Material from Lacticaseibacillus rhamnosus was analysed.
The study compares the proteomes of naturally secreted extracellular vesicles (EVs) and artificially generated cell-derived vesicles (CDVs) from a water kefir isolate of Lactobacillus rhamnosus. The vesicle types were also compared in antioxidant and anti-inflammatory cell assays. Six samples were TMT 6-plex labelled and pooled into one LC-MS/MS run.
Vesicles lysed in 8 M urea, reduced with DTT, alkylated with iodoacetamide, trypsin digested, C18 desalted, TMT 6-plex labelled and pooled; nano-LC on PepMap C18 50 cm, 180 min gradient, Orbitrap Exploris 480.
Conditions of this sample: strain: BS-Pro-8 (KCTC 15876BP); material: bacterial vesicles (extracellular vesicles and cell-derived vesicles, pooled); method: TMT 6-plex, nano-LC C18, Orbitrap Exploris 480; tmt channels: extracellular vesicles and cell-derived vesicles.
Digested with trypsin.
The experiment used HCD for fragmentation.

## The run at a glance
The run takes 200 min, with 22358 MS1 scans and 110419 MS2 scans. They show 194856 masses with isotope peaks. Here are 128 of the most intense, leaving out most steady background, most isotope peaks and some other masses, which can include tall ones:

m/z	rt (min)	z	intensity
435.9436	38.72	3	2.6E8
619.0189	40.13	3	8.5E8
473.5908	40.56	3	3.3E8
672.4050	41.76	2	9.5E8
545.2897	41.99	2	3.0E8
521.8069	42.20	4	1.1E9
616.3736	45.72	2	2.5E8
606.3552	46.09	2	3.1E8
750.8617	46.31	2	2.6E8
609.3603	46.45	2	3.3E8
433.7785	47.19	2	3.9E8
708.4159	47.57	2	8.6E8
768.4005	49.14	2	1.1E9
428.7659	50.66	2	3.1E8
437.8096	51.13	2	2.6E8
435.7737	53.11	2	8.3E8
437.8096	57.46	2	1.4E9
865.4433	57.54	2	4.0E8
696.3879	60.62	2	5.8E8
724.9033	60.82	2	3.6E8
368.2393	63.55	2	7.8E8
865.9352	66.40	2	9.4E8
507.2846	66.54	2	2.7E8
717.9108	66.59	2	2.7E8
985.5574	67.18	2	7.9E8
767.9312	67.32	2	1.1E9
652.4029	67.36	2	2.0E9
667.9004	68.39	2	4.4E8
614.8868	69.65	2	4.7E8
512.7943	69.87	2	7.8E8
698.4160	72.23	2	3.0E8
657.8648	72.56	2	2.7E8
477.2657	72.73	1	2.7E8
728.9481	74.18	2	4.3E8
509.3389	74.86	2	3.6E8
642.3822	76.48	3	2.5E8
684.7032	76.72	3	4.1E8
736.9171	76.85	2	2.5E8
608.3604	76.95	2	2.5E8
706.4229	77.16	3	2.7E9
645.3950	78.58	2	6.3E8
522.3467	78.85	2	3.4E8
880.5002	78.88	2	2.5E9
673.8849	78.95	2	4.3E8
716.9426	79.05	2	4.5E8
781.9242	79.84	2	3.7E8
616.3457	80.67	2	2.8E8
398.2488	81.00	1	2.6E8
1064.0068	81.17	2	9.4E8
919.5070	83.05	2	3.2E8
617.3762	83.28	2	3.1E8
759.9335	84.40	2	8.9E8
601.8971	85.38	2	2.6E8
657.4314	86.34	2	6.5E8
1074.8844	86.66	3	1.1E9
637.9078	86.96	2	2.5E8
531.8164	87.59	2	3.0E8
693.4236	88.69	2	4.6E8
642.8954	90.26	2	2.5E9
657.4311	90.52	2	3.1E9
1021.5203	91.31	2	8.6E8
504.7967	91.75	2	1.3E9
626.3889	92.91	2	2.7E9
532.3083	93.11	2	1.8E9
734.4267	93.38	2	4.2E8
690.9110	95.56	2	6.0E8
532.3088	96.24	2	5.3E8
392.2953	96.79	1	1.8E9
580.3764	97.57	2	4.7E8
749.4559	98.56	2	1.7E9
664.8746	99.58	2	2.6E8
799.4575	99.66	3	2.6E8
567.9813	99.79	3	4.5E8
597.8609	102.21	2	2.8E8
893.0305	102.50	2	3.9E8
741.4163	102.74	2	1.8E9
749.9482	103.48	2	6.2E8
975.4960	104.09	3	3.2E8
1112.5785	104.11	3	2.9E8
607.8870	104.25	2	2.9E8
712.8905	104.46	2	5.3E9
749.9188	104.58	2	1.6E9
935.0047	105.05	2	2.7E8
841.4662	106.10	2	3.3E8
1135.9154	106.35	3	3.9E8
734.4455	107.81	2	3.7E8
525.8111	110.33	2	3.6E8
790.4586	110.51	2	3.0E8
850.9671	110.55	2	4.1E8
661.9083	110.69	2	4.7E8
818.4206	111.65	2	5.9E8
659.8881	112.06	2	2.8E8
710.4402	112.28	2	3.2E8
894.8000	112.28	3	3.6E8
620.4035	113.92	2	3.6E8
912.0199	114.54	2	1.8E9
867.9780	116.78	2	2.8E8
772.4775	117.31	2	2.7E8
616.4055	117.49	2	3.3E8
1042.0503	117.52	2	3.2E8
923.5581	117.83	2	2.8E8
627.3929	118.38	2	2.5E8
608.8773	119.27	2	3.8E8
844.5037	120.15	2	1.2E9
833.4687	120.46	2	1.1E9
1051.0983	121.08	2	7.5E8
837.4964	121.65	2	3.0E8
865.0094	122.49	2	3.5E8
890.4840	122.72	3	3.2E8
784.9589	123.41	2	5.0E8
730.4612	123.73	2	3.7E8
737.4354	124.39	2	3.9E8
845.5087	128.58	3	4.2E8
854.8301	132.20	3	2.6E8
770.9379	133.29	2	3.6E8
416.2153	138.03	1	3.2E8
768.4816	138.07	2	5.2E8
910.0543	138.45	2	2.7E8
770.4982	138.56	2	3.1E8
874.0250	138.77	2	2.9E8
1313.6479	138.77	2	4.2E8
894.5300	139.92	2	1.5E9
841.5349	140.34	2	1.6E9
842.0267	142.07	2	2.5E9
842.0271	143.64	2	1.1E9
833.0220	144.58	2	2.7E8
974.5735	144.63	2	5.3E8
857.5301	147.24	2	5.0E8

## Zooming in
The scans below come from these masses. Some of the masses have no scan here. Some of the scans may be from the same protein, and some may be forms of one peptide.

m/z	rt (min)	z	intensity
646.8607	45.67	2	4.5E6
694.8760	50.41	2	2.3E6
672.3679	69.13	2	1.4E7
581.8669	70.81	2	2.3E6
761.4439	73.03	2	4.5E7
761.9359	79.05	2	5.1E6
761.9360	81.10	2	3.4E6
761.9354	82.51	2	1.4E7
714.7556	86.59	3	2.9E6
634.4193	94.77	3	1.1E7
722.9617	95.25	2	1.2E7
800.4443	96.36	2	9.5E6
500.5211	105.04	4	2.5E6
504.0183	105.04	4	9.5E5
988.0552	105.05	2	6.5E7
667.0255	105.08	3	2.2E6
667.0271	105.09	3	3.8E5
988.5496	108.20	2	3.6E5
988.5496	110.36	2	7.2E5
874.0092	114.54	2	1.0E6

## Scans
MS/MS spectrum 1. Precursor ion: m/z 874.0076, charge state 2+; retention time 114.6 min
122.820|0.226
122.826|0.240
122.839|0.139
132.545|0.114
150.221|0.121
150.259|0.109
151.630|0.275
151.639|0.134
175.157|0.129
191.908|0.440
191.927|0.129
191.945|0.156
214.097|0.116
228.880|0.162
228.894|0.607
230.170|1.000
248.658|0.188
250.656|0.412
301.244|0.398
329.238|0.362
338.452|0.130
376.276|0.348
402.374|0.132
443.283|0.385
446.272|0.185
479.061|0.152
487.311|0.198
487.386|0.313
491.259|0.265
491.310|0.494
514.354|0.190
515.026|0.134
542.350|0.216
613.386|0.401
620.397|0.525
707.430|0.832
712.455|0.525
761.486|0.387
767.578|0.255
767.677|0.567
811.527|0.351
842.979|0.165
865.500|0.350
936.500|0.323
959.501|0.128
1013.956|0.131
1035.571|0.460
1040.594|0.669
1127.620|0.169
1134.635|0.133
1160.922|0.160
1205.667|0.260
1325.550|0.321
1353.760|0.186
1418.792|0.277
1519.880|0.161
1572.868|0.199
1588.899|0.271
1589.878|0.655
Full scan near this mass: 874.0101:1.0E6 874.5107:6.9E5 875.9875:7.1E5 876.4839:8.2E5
Top candidate: [TMT6plex]-VNVAVVNDSPFK[TMT6plex]
Match confidence: secure, 99%
Competing matches: nothing close
Fragment annotation: 230.17 is cleaved tag, 301.24 is a1, 329.24 is b1, 376.28 is y1, 443.28 is b2, 514.35 is a3, 542.35 is b3, 613.39 is b4, 620.40 is y3, 707.43 is y4, 712.46 is b5, 811.53 is b6, 865.50 is prec-NH3 2+, 936.50 is y6, 1035.57 is y7, 1040.59 is b8, 1127.62 is b9, 1134.64 is y8, 1205.67 is y9, 1418.79 is y11

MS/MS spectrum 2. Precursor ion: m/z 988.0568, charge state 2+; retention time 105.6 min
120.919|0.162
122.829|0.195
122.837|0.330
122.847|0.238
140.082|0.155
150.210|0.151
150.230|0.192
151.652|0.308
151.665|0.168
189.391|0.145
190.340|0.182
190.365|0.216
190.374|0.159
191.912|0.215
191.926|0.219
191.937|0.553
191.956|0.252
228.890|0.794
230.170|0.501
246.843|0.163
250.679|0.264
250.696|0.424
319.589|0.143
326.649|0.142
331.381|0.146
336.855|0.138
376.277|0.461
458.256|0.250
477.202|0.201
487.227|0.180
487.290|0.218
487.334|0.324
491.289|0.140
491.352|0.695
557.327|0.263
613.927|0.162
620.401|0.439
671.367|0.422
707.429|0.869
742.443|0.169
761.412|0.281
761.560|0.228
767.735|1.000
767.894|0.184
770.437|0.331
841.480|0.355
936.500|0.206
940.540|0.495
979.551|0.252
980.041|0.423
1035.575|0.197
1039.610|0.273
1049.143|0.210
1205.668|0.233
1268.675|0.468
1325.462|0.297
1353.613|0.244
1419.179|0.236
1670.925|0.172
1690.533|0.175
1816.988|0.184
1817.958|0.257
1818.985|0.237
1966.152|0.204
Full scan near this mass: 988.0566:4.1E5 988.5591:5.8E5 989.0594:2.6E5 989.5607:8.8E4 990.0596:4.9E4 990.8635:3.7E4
Relative to scan 1, the neutral mass is about 228.10 Da heavier. Shared peaks include that scan's y1, y3, y4, y6, y7 and y9. Shifted by that mass: scan 1's b1 to 557.33 (b4 here), b2 to 671.37 (b5 here), b3 to 770.44 (b6 here), b4 to 841.48 (b7 here), b5 to 940.54 (b8 here).
Top candidate: [TMT6plex]-GGNVNVAVVNDSPFK[TMT6plex]
Match confidence: secure, 99%
Competing matches: nothing close
Fragment annotation: 230.17 is cleaved tag, 376.28 is y1, 458.26 is b3, 557.33 is b4, 620.40 is y3, 671.37 is b5, 707.43 is y4, 742.44 is a6, 770.44 is b6, 841.48 is b7, 936.50 is y6, 940.54 is b8, 979.55 is prec-NH3 2+, 1035.58 is y7, 1039.61 is b9, 1205.67 is y9, 1268.68 is b11, 1670.93 is y14-H2O

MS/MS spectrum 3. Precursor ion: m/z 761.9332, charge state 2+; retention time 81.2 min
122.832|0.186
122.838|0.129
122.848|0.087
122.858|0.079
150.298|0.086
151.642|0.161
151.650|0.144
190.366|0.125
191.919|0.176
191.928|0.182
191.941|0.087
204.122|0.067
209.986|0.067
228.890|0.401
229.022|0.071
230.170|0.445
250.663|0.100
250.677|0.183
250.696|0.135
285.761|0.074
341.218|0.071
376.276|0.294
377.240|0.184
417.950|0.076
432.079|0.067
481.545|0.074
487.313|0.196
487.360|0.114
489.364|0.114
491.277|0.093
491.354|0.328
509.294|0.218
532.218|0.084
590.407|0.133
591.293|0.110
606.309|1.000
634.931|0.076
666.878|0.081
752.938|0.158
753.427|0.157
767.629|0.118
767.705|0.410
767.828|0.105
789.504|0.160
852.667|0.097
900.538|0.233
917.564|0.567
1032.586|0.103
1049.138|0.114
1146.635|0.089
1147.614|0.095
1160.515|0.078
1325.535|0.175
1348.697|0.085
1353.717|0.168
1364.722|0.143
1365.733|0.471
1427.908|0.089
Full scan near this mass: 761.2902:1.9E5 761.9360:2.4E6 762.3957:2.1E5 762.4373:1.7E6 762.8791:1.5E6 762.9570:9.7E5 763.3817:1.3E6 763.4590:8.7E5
Top candidate: [TMT6plex]-FNN[Deamidated]QGAATLK[TMT6plex]
Match confidence: secure, 99%
Competing matches: nothing close
Fragment annotation: 230.17 is cleaved tag, 376.28 is y1, 377.24 is b1, 489.36 is y2, 491.28 is b2, 590.41 is y3, 606.31 is b3, 752.94 is prec-H2O 2+, 753.43 is prec-NH3 2+, 789.50 is y6, 900.54 is y7-NH3, 917.56 is y7, 1032.59 is y8, 1146.64 is y9, 1147.61 is b9

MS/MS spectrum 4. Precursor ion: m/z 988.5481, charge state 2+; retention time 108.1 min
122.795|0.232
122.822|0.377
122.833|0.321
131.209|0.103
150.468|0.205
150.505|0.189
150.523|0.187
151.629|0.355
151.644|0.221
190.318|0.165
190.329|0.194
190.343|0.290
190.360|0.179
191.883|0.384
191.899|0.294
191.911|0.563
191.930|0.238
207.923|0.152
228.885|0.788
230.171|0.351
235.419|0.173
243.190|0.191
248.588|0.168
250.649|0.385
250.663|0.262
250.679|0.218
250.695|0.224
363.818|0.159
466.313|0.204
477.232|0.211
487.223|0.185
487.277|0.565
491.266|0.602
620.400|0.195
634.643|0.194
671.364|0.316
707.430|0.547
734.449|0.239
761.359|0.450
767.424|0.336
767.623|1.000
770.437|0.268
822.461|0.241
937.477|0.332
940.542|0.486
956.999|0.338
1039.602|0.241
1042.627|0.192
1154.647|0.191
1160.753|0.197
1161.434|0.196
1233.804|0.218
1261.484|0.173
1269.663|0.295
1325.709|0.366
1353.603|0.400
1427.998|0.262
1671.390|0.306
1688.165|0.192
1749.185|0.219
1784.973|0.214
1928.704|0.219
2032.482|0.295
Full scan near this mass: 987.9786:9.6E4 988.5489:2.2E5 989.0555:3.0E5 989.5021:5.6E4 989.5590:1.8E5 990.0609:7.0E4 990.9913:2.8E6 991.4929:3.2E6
Against scan 2, this peptide measures about 0.98 Da heavier. The peaks in common include that scan's b5, b6, b8, b9, y3 and y4. Moved by the same mass: scan 2's b11 to 1269.66, y6 to 937.48.
Top candidate: [TMT6plex]-GGNVNVAVVN[Deamidated]DSPFK[TMT6plex]
Match confidence: secure, 99%
Competing matches: nothing close
Fragment annotation: 230.17 is cleaved tag, 620.40 is y3, 671.36 is b5, 707.43 is y4, 770.44 is b6, 822.46 is y5, 937.48 is y6, 940.54 is b8, 1039.60 is b9, 1154.65 is b10, 1269.66 is b11

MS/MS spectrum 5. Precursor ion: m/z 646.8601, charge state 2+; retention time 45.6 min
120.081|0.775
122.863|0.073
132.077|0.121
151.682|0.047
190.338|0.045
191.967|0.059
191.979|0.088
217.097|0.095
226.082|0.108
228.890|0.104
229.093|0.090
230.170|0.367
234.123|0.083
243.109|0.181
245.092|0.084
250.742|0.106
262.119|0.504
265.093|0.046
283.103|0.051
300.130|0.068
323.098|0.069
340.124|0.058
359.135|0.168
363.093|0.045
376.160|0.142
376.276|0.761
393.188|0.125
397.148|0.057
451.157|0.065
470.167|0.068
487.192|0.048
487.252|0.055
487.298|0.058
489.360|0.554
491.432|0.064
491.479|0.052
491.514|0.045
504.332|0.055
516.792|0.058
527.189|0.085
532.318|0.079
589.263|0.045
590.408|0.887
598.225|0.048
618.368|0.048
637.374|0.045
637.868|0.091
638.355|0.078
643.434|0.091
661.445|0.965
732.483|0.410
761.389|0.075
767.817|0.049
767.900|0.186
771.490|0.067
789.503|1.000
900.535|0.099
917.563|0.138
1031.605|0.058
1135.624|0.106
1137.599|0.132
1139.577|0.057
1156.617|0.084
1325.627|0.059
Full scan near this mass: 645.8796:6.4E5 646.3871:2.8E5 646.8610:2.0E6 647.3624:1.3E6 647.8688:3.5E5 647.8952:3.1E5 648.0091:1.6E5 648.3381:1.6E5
Relative to scan 3, this peptide measures about 230.15 Da lighter. Recurring here: that scan's y1, y2, y3, y6 and y7. Shifted by that mass: that scan's b3 to 376.16.
Top candidate: FNNQGAATLK[TMT6plex]
Match confidence: secure, 99%
Competing matches: nothing close
Fragment annotation: 120.08 is imm(F), 229.09 is internal NN, 230.17 is cleaved tag, 234.12 is a2, 243.11 is internal NQ, 245.09 is b2-NH3, 262.12 is b2, 300.13 is internal NQG, 359.14 is b3-NH3, 376.16 is b3, 376.28 is y1, 487.19 is b4-NH3, 489.36 is y2, 590.41 is y3, 643.43 is y4-H2O, 661.45 is y4, 732.48 is y5, 771.49 is y6-H2O, 789.50 is y6, 900.54 is y7-NH3, 917.56 is y7, 1031.61 is y8

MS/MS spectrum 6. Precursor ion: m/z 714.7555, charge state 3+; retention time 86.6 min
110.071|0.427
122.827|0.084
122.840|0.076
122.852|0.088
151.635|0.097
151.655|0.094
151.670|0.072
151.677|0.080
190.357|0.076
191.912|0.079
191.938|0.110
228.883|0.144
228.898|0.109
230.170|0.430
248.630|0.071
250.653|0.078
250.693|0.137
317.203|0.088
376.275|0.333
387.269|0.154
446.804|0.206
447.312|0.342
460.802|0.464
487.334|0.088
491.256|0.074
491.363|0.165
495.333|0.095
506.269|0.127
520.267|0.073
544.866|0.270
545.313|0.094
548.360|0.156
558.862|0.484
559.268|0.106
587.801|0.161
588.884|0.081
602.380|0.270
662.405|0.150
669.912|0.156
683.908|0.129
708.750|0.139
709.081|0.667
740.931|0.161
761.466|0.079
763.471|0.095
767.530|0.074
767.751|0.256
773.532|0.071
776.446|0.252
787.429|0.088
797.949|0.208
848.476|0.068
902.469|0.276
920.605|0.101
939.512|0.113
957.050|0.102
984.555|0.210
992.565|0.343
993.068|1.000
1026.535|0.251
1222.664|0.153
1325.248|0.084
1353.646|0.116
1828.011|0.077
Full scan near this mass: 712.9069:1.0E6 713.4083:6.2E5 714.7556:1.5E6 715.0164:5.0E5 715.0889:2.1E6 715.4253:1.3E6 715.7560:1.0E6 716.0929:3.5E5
Top candidate: [TMT6plex]-SVK[TMT6plex]FPVSYNNTAK[TMT6plex]
Match confidence: secure, 99%
Competing matches: nothing close
Fragment annotation: 230.17 is cleaved tag, 317.20 is b1, 376.28 is y1, 387.27 is b3 2+, 447.31 is y2, 460.80 is b4 2+, 548.36 is y3, 558.86 is b6 2+, 602.38 is b7 2+, 662.41 is y4, 683.91 is b8 2+, 708.75 is prec-H2O 3+, 709.08 is prec-NH3 3+, 740.93 is b9 2+, 773.53 is b3, 776.45 is y5, 797.95 is b10 2+, 848.48 is b11 2+, 920.61 is b4, 939.51 is y6, 1026.54 is y7, 1222.66 is y9

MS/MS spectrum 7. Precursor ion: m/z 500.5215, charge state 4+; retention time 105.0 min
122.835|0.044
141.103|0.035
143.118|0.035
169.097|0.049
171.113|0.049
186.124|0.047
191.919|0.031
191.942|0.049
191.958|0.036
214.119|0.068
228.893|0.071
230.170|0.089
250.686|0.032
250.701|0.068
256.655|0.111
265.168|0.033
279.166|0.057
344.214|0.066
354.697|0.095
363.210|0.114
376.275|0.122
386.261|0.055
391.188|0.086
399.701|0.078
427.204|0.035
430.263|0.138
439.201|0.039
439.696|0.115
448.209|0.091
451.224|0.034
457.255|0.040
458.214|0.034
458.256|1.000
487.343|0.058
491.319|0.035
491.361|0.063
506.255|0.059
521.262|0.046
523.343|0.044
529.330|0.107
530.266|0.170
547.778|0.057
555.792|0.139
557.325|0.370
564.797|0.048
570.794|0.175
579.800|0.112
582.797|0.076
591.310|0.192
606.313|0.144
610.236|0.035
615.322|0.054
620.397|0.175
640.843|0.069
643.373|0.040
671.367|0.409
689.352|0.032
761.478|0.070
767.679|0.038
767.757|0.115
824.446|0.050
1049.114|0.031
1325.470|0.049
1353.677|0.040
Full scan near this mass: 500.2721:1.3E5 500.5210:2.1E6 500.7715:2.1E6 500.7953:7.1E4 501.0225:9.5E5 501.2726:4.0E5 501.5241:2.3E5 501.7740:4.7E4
Relative to scan 2, the neutral mass is about 23.96 Da heavier. Shared peaks include that scan's b3, b4, b5, y1 and y3.
Top candidate: [TMT6plex]-GGNVNVAVVNDSPFK[TMT6plex] and an aluminium ion in place of three protons (+23.958 Da), position not fixed by the fragments
Match confidence: probable, 90%
Competing matches: nothing close
Fragment annotation: 143.12 is internal VA-CO, 171.11 is internal VA, 186.12 is internal NV-CO, 214.12 is internal NV, 230.17 is cleaved tag, 344.21 is b2, 376.28 is y1, 430.26 is a3, 458.26 is b3, 521.26 is y7-H2O 2+, 523.34 is y2, 529.33 is a4, 530.27 is y7 2+, 557.33 is b4, 570.79 is y8-H2O 2+, 579.80 is y8 2+, 606.31 is y9-H2O 2+, 615.32 is y9 2+, 620.40 is y3, 643.37 is a5, 671.37 is b5, 824.45 is b7-NH3

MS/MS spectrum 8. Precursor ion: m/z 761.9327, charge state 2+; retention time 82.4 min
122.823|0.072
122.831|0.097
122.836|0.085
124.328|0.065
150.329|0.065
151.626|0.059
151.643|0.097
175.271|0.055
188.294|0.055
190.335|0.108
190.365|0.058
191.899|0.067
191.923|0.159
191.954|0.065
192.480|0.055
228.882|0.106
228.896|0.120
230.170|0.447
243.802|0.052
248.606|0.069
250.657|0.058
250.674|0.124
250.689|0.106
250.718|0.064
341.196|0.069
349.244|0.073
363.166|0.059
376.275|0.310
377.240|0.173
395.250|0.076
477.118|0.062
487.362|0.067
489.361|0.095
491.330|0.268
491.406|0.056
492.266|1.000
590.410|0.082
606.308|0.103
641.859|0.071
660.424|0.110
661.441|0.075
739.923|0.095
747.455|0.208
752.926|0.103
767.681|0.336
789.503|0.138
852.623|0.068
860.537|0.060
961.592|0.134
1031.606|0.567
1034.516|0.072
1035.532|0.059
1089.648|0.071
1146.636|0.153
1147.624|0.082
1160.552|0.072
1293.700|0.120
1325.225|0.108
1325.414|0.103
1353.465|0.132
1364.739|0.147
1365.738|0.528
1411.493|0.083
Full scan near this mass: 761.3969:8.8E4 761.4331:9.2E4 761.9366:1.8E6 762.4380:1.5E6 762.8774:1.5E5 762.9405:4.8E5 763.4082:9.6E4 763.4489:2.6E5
The same precursor as scan 3. A modification may sit on another residue here, which would move the fragments between the two sites. The peaks in common include scan 3's b1, b3, y1, y2, y3, y6 and y9.
Top candidate: [TMT6plex]-FN[Deamidated]NQGAATLK[TMT6plex]
Match confidence: secure, 99%
Competing matches: nothing close
Fragment annotation: 230.17 is cleaved tag, 349.24 is a1, 376.28 is y1, 377.24 is b1, 395.25 is y6 2+, 489.36 is y2, 492.27 is b2, 590.41 is y3, 606.31 is b3, 661.44 is y4, 752.93 is prec-H2O 2+, 789.50 is y6, 1031.61 is y8, 1034.52 is b8, 1146.64 is y9

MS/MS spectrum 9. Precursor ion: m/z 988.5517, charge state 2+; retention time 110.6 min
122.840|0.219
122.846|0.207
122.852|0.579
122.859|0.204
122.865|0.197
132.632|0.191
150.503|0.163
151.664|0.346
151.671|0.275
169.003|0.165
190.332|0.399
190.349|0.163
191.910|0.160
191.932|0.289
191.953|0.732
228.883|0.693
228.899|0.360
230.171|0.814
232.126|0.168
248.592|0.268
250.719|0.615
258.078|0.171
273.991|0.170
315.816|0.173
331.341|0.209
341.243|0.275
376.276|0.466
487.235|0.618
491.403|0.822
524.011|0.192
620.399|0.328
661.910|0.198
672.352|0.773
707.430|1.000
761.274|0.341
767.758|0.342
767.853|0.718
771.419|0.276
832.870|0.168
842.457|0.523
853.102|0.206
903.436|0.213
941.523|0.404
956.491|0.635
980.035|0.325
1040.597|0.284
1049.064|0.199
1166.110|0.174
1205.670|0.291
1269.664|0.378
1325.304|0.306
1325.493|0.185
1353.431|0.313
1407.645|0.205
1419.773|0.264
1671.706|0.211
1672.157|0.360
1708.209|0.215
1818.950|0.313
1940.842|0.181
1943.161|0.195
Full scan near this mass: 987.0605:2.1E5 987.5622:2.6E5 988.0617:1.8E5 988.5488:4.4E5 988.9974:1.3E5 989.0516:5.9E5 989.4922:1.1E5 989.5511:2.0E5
The same precursor as scan 4, but 3 min later. A modification may sit on another residue here, which would move the fragments between the two sites. The peaks in common include that scan's b11, y3 and y4.
Top candidate: [TMT6plex]-GGNVN[Deamidated]VAVVNDSPFK[TMT6plex]
Match confidence: probable, 90%
Competing matches: [TMT6plex]-GGN[Deamidated]VNVAVVNDSPFK[TMT6plex] (outside chance, 10%)
These differ only in where the modification sits.
Fragment annotation for the first candidate: 230.17 is cleaved tag, 376.28 is y1, 620.40 is y3, 672.35 is b5, 707.43 is y4, 771.42 is b6, 842.46 is b7, 941.52 is b8, 980.04 is prec-NH3 2+, 1040.60 is b9, 1205.67 is y9, 1269.66 is b11, 1419.77 is y11

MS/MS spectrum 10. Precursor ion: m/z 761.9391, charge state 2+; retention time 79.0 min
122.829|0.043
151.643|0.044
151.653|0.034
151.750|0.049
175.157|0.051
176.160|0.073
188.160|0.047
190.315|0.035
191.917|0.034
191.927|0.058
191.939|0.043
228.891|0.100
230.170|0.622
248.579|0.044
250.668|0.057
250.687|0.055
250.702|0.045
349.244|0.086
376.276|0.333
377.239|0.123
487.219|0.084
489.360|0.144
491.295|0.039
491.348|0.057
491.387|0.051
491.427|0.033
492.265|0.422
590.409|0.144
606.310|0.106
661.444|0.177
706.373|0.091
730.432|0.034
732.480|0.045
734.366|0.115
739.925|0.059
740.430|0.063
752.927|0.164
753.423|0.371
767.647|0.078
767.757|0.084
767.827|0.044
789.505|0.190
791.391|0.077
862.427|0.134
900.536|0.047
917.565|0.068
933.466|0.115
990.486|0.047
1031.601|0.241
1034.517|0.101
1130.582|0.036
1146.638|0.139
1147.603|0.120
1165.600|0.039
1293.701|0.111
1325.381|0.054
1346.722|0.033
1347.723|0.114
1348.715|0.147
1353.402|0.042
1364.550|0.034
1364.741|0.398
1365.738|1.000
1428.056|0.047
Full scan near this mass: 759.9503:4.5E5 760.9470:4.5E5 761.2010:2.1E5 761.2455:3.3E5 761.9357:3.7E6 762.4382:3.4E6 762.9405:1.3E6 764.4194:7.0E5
The same precursor as scan 3, but 2 min earlier. A modification may sit on another residue here, which would move the fragments between the two sites. The peaks in common include that scan's b3, b9, y1, y2, y3, y6, y7 and y9.
Top candidate: [TMT6plex]-FN[Deamidated]NQGAATLK[TMT6plex]
Match confidence: secure, 99%
Competing matches: nothing close
Fragment annotation: 230.17 is cleaved tag, 349.24 is a1, 376.28 is y1, 377.24 is b1, 489.36 is y2, 492.27 is b2, 590.41 is y3, 606.31 is b3, 661.44 is y4, 706.37 is a4, 732.48 is y5, 734.37 is b4, 752.93 is prec-H2O 2+, 753.42 is prec-NH3 2+, 789.51 is y6, 791.39 is b5, 862.43 is b6, 900.54 is y7-NH3, 917.57 is y7, 933.47 is b7, 1031.60 is y8, 1034.52 is b8, 1130.58 is b9-NH3, 1146.64 is y9, 1147.60 is b9

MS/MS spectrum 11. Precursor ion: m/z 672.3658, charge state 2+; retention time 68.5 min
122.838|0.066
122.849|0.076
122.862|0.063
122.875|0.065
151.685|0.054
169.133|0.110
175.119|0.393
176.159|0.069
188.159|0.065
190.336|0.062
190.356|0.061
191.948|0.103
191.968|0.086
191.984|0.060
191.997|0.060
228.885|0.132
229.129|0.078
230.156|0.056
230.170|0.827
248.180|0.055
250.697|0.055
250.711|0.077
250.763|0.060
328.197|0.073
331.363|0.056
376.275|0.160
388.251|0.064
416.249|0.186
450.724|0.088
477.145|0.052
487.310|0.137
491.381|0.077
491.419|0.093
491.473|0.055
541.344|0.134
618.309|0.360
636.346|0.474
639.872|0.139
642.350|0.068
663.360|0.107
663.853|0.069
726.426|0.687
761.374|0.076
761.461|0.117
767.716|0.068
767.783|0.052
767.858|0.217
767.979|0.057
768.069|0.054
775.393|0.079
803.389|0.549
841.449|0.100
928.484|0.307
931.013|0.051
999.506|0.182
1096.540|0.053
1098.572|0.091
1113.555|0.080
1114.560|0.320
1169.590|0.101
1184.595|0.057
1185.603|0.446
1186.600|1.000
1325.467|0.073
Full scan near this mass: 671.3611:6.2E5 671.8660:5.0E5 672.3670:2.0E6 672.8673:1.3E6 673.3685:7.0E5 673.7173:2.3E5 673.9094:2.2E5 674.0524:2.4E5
Top candidate: [TMT6plex]-WSDGQPVVAR
Match confidence: secure, 99%
Competing matches: nothing close
Fragment annotation: 175.12 is y1, 229.13 is y2-NH3, 230.17 is cleaved tag, 328.20 is y3-NH3, 388.25 is a1, 416.25 is b1, 541.34 is y5, 618.31 is b3, 663.36 is prec-H2O 2+, 663.85 is prec-NH3 2+, 726.43 is y7, 775.39 is a5, 803.39 is b5, 841.45 is y8, 928.48 is y9, 999.51 is b7, 1098.57 is b8

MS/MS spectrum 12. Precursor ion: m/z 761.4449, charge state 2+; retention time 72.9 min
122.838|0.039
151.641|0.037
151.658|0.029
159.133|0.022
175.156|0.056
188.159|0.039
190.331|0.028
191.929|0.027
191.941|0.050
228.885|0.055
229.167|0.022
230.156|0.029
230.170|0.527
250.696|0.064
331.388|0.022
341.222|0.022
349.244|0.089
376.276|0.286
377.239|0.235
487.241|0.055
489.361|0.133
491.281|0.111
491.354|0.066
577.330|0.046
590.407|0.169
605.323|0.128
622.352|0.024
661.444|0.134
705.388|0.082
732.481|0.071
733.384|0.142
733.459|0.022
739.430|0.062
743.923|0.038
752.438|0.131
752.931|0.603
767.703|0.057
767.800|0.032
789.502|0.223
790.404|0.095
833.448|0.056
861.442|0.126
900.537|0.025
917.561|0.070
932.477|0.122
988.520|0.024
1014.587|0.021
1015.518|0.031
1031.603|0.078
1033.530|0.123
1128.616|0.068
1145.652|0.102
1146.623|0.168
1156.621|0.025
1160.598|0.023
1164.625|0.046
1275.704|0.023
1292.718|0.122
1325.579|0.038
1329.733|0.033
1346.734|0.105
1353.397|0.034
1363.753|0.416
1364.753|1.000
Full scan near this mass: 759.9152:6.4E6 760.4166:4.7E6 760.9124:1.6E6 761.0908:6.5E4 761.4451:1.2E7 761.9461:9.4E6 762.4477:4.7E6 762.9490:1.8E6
Compared with scan 5, the neutral mass is about 229.17 Da heavier. The peaks in common include scan 5's y1, y2, y3, y4, y5, y6, y7 and y8. Shifted by that mass: that scan's b2 to 491.28, b3 to 605.32.
Top candidate: [TMT6plex]-FNNQGAATLK[TMT6plex]
Match confidence: secure, 99%
Competing matches: nothing close
Fragment annotation: 230.17 is cleaved tag, 349.24 is a1, 376.28 is y1, 377.24 is b1, 489.36 is y2, 491.28 is b2, 577.33 is a3, 590.41 is y3, 605.32 is b3, 661.44 is y4, 705.39 is a4, 732.48 is y5, 733.38 is b4, 752.44 is prec-H2O 2+, 752.93 is prec-NH3 2+, 789.50 is y6, 790.40 is b5, 833.45 is a6, 861.44 is b6, 900.54 is y7-NH3, 917.56 is y7, 932.48 is b7, 1014.59 is y8-NH3, 1015.52 is b8-H2O, 1031.60 is y8, 1033.53 is b8, 1145.65 is y9

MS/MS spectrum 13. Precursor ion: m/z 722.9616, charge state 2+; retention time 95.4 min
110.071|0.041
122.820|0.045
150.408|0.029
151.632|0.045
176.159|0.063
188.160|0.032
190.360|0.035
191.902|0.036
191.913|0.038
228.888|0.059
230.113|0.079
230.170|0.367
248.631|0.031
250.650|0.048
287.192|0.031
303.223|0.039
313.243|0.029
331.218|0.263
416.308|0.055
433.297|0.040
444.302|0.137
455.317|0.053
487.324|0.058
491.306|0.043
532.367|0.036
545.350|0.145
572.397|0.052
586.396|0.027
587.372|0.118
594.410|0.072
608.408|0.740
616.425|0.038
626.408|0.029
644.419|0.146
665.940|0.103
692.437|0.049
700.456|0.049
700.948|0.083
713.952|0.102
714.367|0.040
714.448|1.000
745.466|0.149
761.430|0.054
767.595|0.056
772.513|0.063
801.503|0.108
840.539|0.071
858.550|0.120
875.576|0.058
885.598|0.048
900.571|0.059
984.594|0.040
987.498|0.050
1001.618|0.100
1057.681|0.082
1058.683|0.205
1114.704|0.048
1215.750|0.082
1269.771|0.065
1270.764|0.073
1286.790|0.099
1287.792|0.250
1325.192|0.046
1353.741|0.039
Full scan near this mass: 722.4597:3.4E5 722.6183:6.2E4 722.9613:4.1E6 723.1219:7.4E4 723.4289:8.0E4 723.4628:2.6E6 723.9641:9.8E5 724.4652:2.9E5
Top candidate: [TMT6plex]-TITVTIK[TMT6plex]PN
Match confidence: secure, 99%
Competing matches: nothing close
Fragment annotation: 230.11 is y2, 230.17 is cleaved tag, 303.22 is a1, 331.22 is b1, 416.31 is a2, 444.30 is b2, 455.32 is internal K[TMT6plex]P, 545.35 is b3, 572.40 is internal TIK[TMT6plex], 587.37 is y3, 608.41 is b7 2+, 616.43 is a4, 626.41 is b4-H2O, 644.42 is b4, 700.46 is y4, 713.95 is prec-H2O 2+, 714.45 is prec-NH3 2+, 745.47 is b5, 801.50 is y5, 840.54 is b6-H2O, 858.55 is b6, 900.57 is y6, 984.59 is y7-NH3, 1001.62 is y7, 1114.70 is y8

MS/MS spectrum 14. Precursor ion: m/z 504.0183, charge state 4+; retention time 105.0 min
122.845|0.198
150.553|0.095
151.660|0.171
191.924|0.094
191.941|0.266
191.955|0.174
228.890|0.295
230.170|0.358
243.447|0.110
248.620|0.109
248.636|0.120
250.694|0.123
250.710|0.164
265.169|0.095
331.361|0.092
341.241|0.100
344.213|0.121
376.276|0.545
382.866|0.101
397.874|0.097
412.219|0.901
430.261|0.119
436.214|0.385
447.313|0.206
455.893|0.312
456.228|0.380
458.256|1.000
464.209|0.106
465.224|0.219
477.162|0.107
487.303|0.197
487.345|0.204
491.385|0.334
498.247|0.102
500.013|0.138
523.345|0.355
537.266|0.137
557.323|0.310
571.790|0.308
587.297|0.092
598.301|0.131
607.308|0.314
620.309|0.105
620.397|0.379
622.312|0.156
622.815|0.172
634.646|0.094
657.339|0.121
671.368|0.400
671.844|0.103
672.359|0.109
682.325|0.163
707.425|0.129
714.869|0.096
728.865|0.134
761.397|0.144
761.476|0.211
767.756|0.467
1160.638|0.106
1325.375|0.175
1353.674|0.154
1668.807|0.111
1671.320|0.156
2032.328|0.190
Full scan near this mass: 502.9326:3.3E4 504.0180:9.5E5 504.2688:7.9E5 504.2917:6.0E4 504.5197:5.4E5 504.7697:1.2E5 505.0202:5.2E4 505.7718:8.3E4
Against scan 2, the neutral mass is about 37.95 Da heavier. Recurring here: scan 2's b3, b4, b5, y1, y3 and y4.
Top candidate: [TMT6plex]-GGNVNVAVVNDSPFK[TMT6plex] plus a calcium ion in place of two protons (+37.947 Da), site not determined
Match confidence: probable, 90%
Competing matches: nothing close
Fragment annotation: 230.17 is cleaved tag, 344.21 is b2, 376.28 is y1, 430.26 is a3, 458.26 is b3, 523.35 is y2, 537.27 is y7 2+, 557.32 is b4, 620.40 is y3, 622.31 is y9 2+, 622.82 is y9 2+ M+1, 671.37 is b5, 671.84 is y10 2+, 707.43 is y4, 728.87 is y11 2+

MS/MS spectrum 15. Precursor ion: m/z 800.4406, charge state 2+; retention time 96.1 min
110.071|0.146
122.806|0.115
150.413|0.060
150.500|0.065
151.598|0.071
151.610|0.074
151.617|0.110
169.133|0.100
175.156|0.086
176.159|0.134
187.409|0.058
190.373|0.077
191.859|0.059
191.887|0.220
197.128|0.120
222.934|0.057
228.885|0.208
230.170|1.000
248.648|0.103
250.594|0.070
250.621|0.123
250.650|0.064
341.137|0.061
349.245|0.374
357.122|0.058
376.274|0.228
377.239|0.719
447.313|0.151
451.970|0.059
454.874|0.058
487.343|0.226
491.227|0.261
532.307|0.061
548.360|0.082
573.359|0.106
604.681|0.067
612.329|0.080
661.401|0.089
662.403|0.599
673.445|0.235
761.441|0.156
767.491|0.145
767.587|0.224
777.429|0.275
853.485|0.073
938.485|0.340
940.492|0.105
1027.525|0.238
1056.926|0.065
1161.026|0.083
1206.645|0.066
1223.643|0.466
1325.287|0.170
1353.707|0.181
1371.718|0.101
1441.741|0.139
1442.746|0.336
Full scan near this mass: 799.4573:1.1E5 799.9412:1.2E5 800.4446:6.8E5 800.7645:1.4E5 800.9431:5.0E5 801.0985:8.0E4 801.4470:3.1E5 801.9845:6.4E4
Against scan 6, the neutral mass is about 542.38 Da lighter. The peaks in common include scan 6's y1, y2, y3 and y4.
Top candidate: [TMT6plex]-FPVSYN[Deamidated]NTAK[TMT6plex]
Match confidence: secure, 99%
Competing matches: nothing close
Fragment annotation: 230.17 is cleaved tag, 349.25 is a1, 376.27 is y1, 377.24 is b1, 447.31 is y2, 548.36 is y3, 573.36 is b3, 612.33 is y9 2+, 662.40 is y4, 777.43 is y5, 938.49 is b6, 940.49 is y6, 1027.53 is y7, 1223.64 is y9

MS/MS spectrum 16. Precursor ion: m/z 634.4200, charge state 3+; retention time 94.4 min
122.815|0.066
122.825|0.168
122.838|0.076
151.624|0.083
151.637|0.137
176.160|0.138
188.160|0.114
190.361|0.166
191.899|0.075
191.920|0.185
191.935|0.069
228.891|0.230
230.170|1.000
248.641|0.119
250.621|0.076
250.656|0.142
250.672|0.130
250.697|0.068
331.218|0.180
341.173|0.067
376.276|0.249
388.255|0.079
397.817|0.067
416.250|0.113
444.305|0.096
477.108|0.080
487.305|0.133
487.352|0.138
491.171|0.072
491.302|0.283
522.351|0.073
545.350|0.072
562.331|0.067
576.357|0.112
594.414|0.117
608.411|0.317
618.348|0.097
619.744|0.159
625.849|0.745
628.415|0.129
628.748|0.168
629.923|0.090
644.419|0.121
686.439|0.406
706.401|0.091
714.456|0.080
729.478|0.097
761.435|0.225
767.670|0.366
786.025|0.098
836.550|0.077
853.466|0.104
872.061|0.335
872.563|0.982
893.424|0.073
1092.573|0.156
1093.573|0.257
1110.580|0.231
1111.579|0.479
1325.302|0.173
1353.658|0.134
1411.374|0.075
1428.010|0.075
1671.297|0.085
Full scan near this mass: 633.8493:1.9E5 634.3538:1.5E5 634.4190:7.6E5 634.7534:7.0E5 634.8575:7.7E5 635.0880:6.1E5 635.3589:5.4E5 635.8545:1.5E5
Against scan 13, this peptide measures about 456.33 Da heavier. Shared peaks include scan 13's b1, b2, b3, b4 and b7 2+. Moved by the same mass: scan 13's y2 to 686.44 (y4 here).
Top candidate: [TMT6plex]-TITVTIK[TMT6plex]PNVK[TMT6plex]
Match confidence: secure, 99%
Competing matches: nothing close
Fragment annotation: 230.17 is cleaved tag, 331.22 is b1, 376.28 is y1, 444.31 is b2, 522.35 is y5 2+, 545.35 is b3, 608.41 is b7 2+, 628.42 is prec-H2O 3+, 628.75 is prec-NH3 3+, 644.42 is b4, 686.44 is y4, 729.48 is y9 2+, 786.03 is y10 2+

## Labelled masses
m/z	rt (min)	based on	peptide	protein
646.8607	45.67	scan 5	FNNQGAATLK[TMT6plex]	Oligopeptide ABC transporter substrate-binding protein (A0A853J255)
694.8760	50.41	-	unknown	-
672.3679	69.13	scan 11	[TMT6plex]-WSDGQPVVAR	Oligopeptide ABC transporter substrate-binding protein (A0A853J255)
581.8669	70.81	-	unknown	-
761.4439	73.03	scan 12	[TMT6plex]-FNNQGAATLK[TMT6plex]	Oligopeptide ABC transporter substrate-binding protein (A0A853J255)
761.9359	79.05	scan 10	[TMT6plex]-FN[Deamidated]NQGAATLK[TMT6plex]	Oligopeptide ABC transporter substrate-binding protein (A0A853J255)
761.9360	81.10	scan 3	[TMT6plex]-FNN[Deamidated]QGAATLK[TMT6plex]	Oligopeptide ABC transporter substrate-binding protein (A0A853J255)
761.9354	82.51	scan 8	[TMT6plex]-FN[Deamidated]NQGAATLK[TMT6plex]	Oligopeptide ABC transporter substrate-binding protein (A0A853J255)
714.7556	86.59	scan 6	[TMT6plex]-SVK[TMT6plex]FPVSYNNTAK[TMT6plex]	Oligopeptide ABC transporter substrate-binding protein (A0A853J255)
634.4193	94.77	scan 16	[TMT6plex]-TITVTIK[TMT6plex]PNVK[TMT6plex]	Oligopeptide ABC transporter substrate-binding protein (A0A853J255)
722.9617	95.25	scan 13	[TMT6plex]-TITVTIK[TMT6plex]PN	Oligopeptide ABC transporter substrate-binding protein (A0A853J255)
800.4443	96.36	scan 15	[TMT6plex]-FPVSYN[Deamidated]NTAK[TMT6plex]	Oligopeptide ABC transporter substrate-binding protein (A0A853J255)
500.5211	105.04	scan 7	[TMT6plex]-GGNVNVAVVNDSPFK[TMT6plex] plus an aluminium ion in place of three protons (+23.958 Da), site not determined	Oligopeptide ABC transporter substrate-binding protein (A0A853J255)
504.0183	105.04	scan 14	[TMT6plex]-GGNVNVAVVNDSPFK[TMT6plex] with a calcium ion in place of two protons (+37.947 Da) (unlocalised)	Oligopeptide ABC transporter substrate-binding protein (A0A853J255)
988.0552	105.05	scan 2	[TMT6plex]-GGNVNVAVVNDSPFK[TMT6plex]	Oligopeptide ABC transporter substrate-binding protein (A0A853J255)
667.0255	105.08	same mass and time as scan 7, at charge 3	[TMT6plex]-GGNVNVAVVNDSPFK[TMT6plex], carrying an aluminium ion in place of three protons (+23.958 Da) at an undetermined site	Oligopeptide ABC transporter substrate-binding protein (A0A853J255)
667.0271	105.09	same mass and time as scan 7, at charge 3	[TMT6plex]-GGNVNVAVVNDSPFK[TMT6plex] and an aluminium ion in place of three protons (+23.958 Da), position not fixed by the fragments	Oligopeptide ABC transporter substrate-binding protein (A0A853J255)
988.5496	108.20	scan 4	[TMT6plex]-GGNVNVAVVN[Deamidated]DSPFK[TMT6plex]	Oligopeptide ABC transporter substrate-binding protein (A0A853J255)
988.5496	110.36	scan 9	[TMT6plex]-GGNVN[Deamidated]VAVVNDSPFK[TMT6plex] (site uncertain)	Oligopeptide ABC transporter substrate-binding protein (A0A853J255)
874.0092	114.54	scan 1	[TMT6plex]-VNVAVVNDSPFK[TMT6plex]	Oligopeptide ABC transporter substrate-binding protein (A0A853J255)

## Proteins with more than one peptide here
- Scans 1, 2, 3, 4, 5, 6, 7, 8, 9, 10, 11, 12, 13, 14, 15 and 16: 8 peptides of Oligopeptide ABC transporter substrate-binding protein (H0N82_03755, A0A853J255). These scans cover residues 38-50, 54-68, 101-110 and 117-137 of its 597 residues.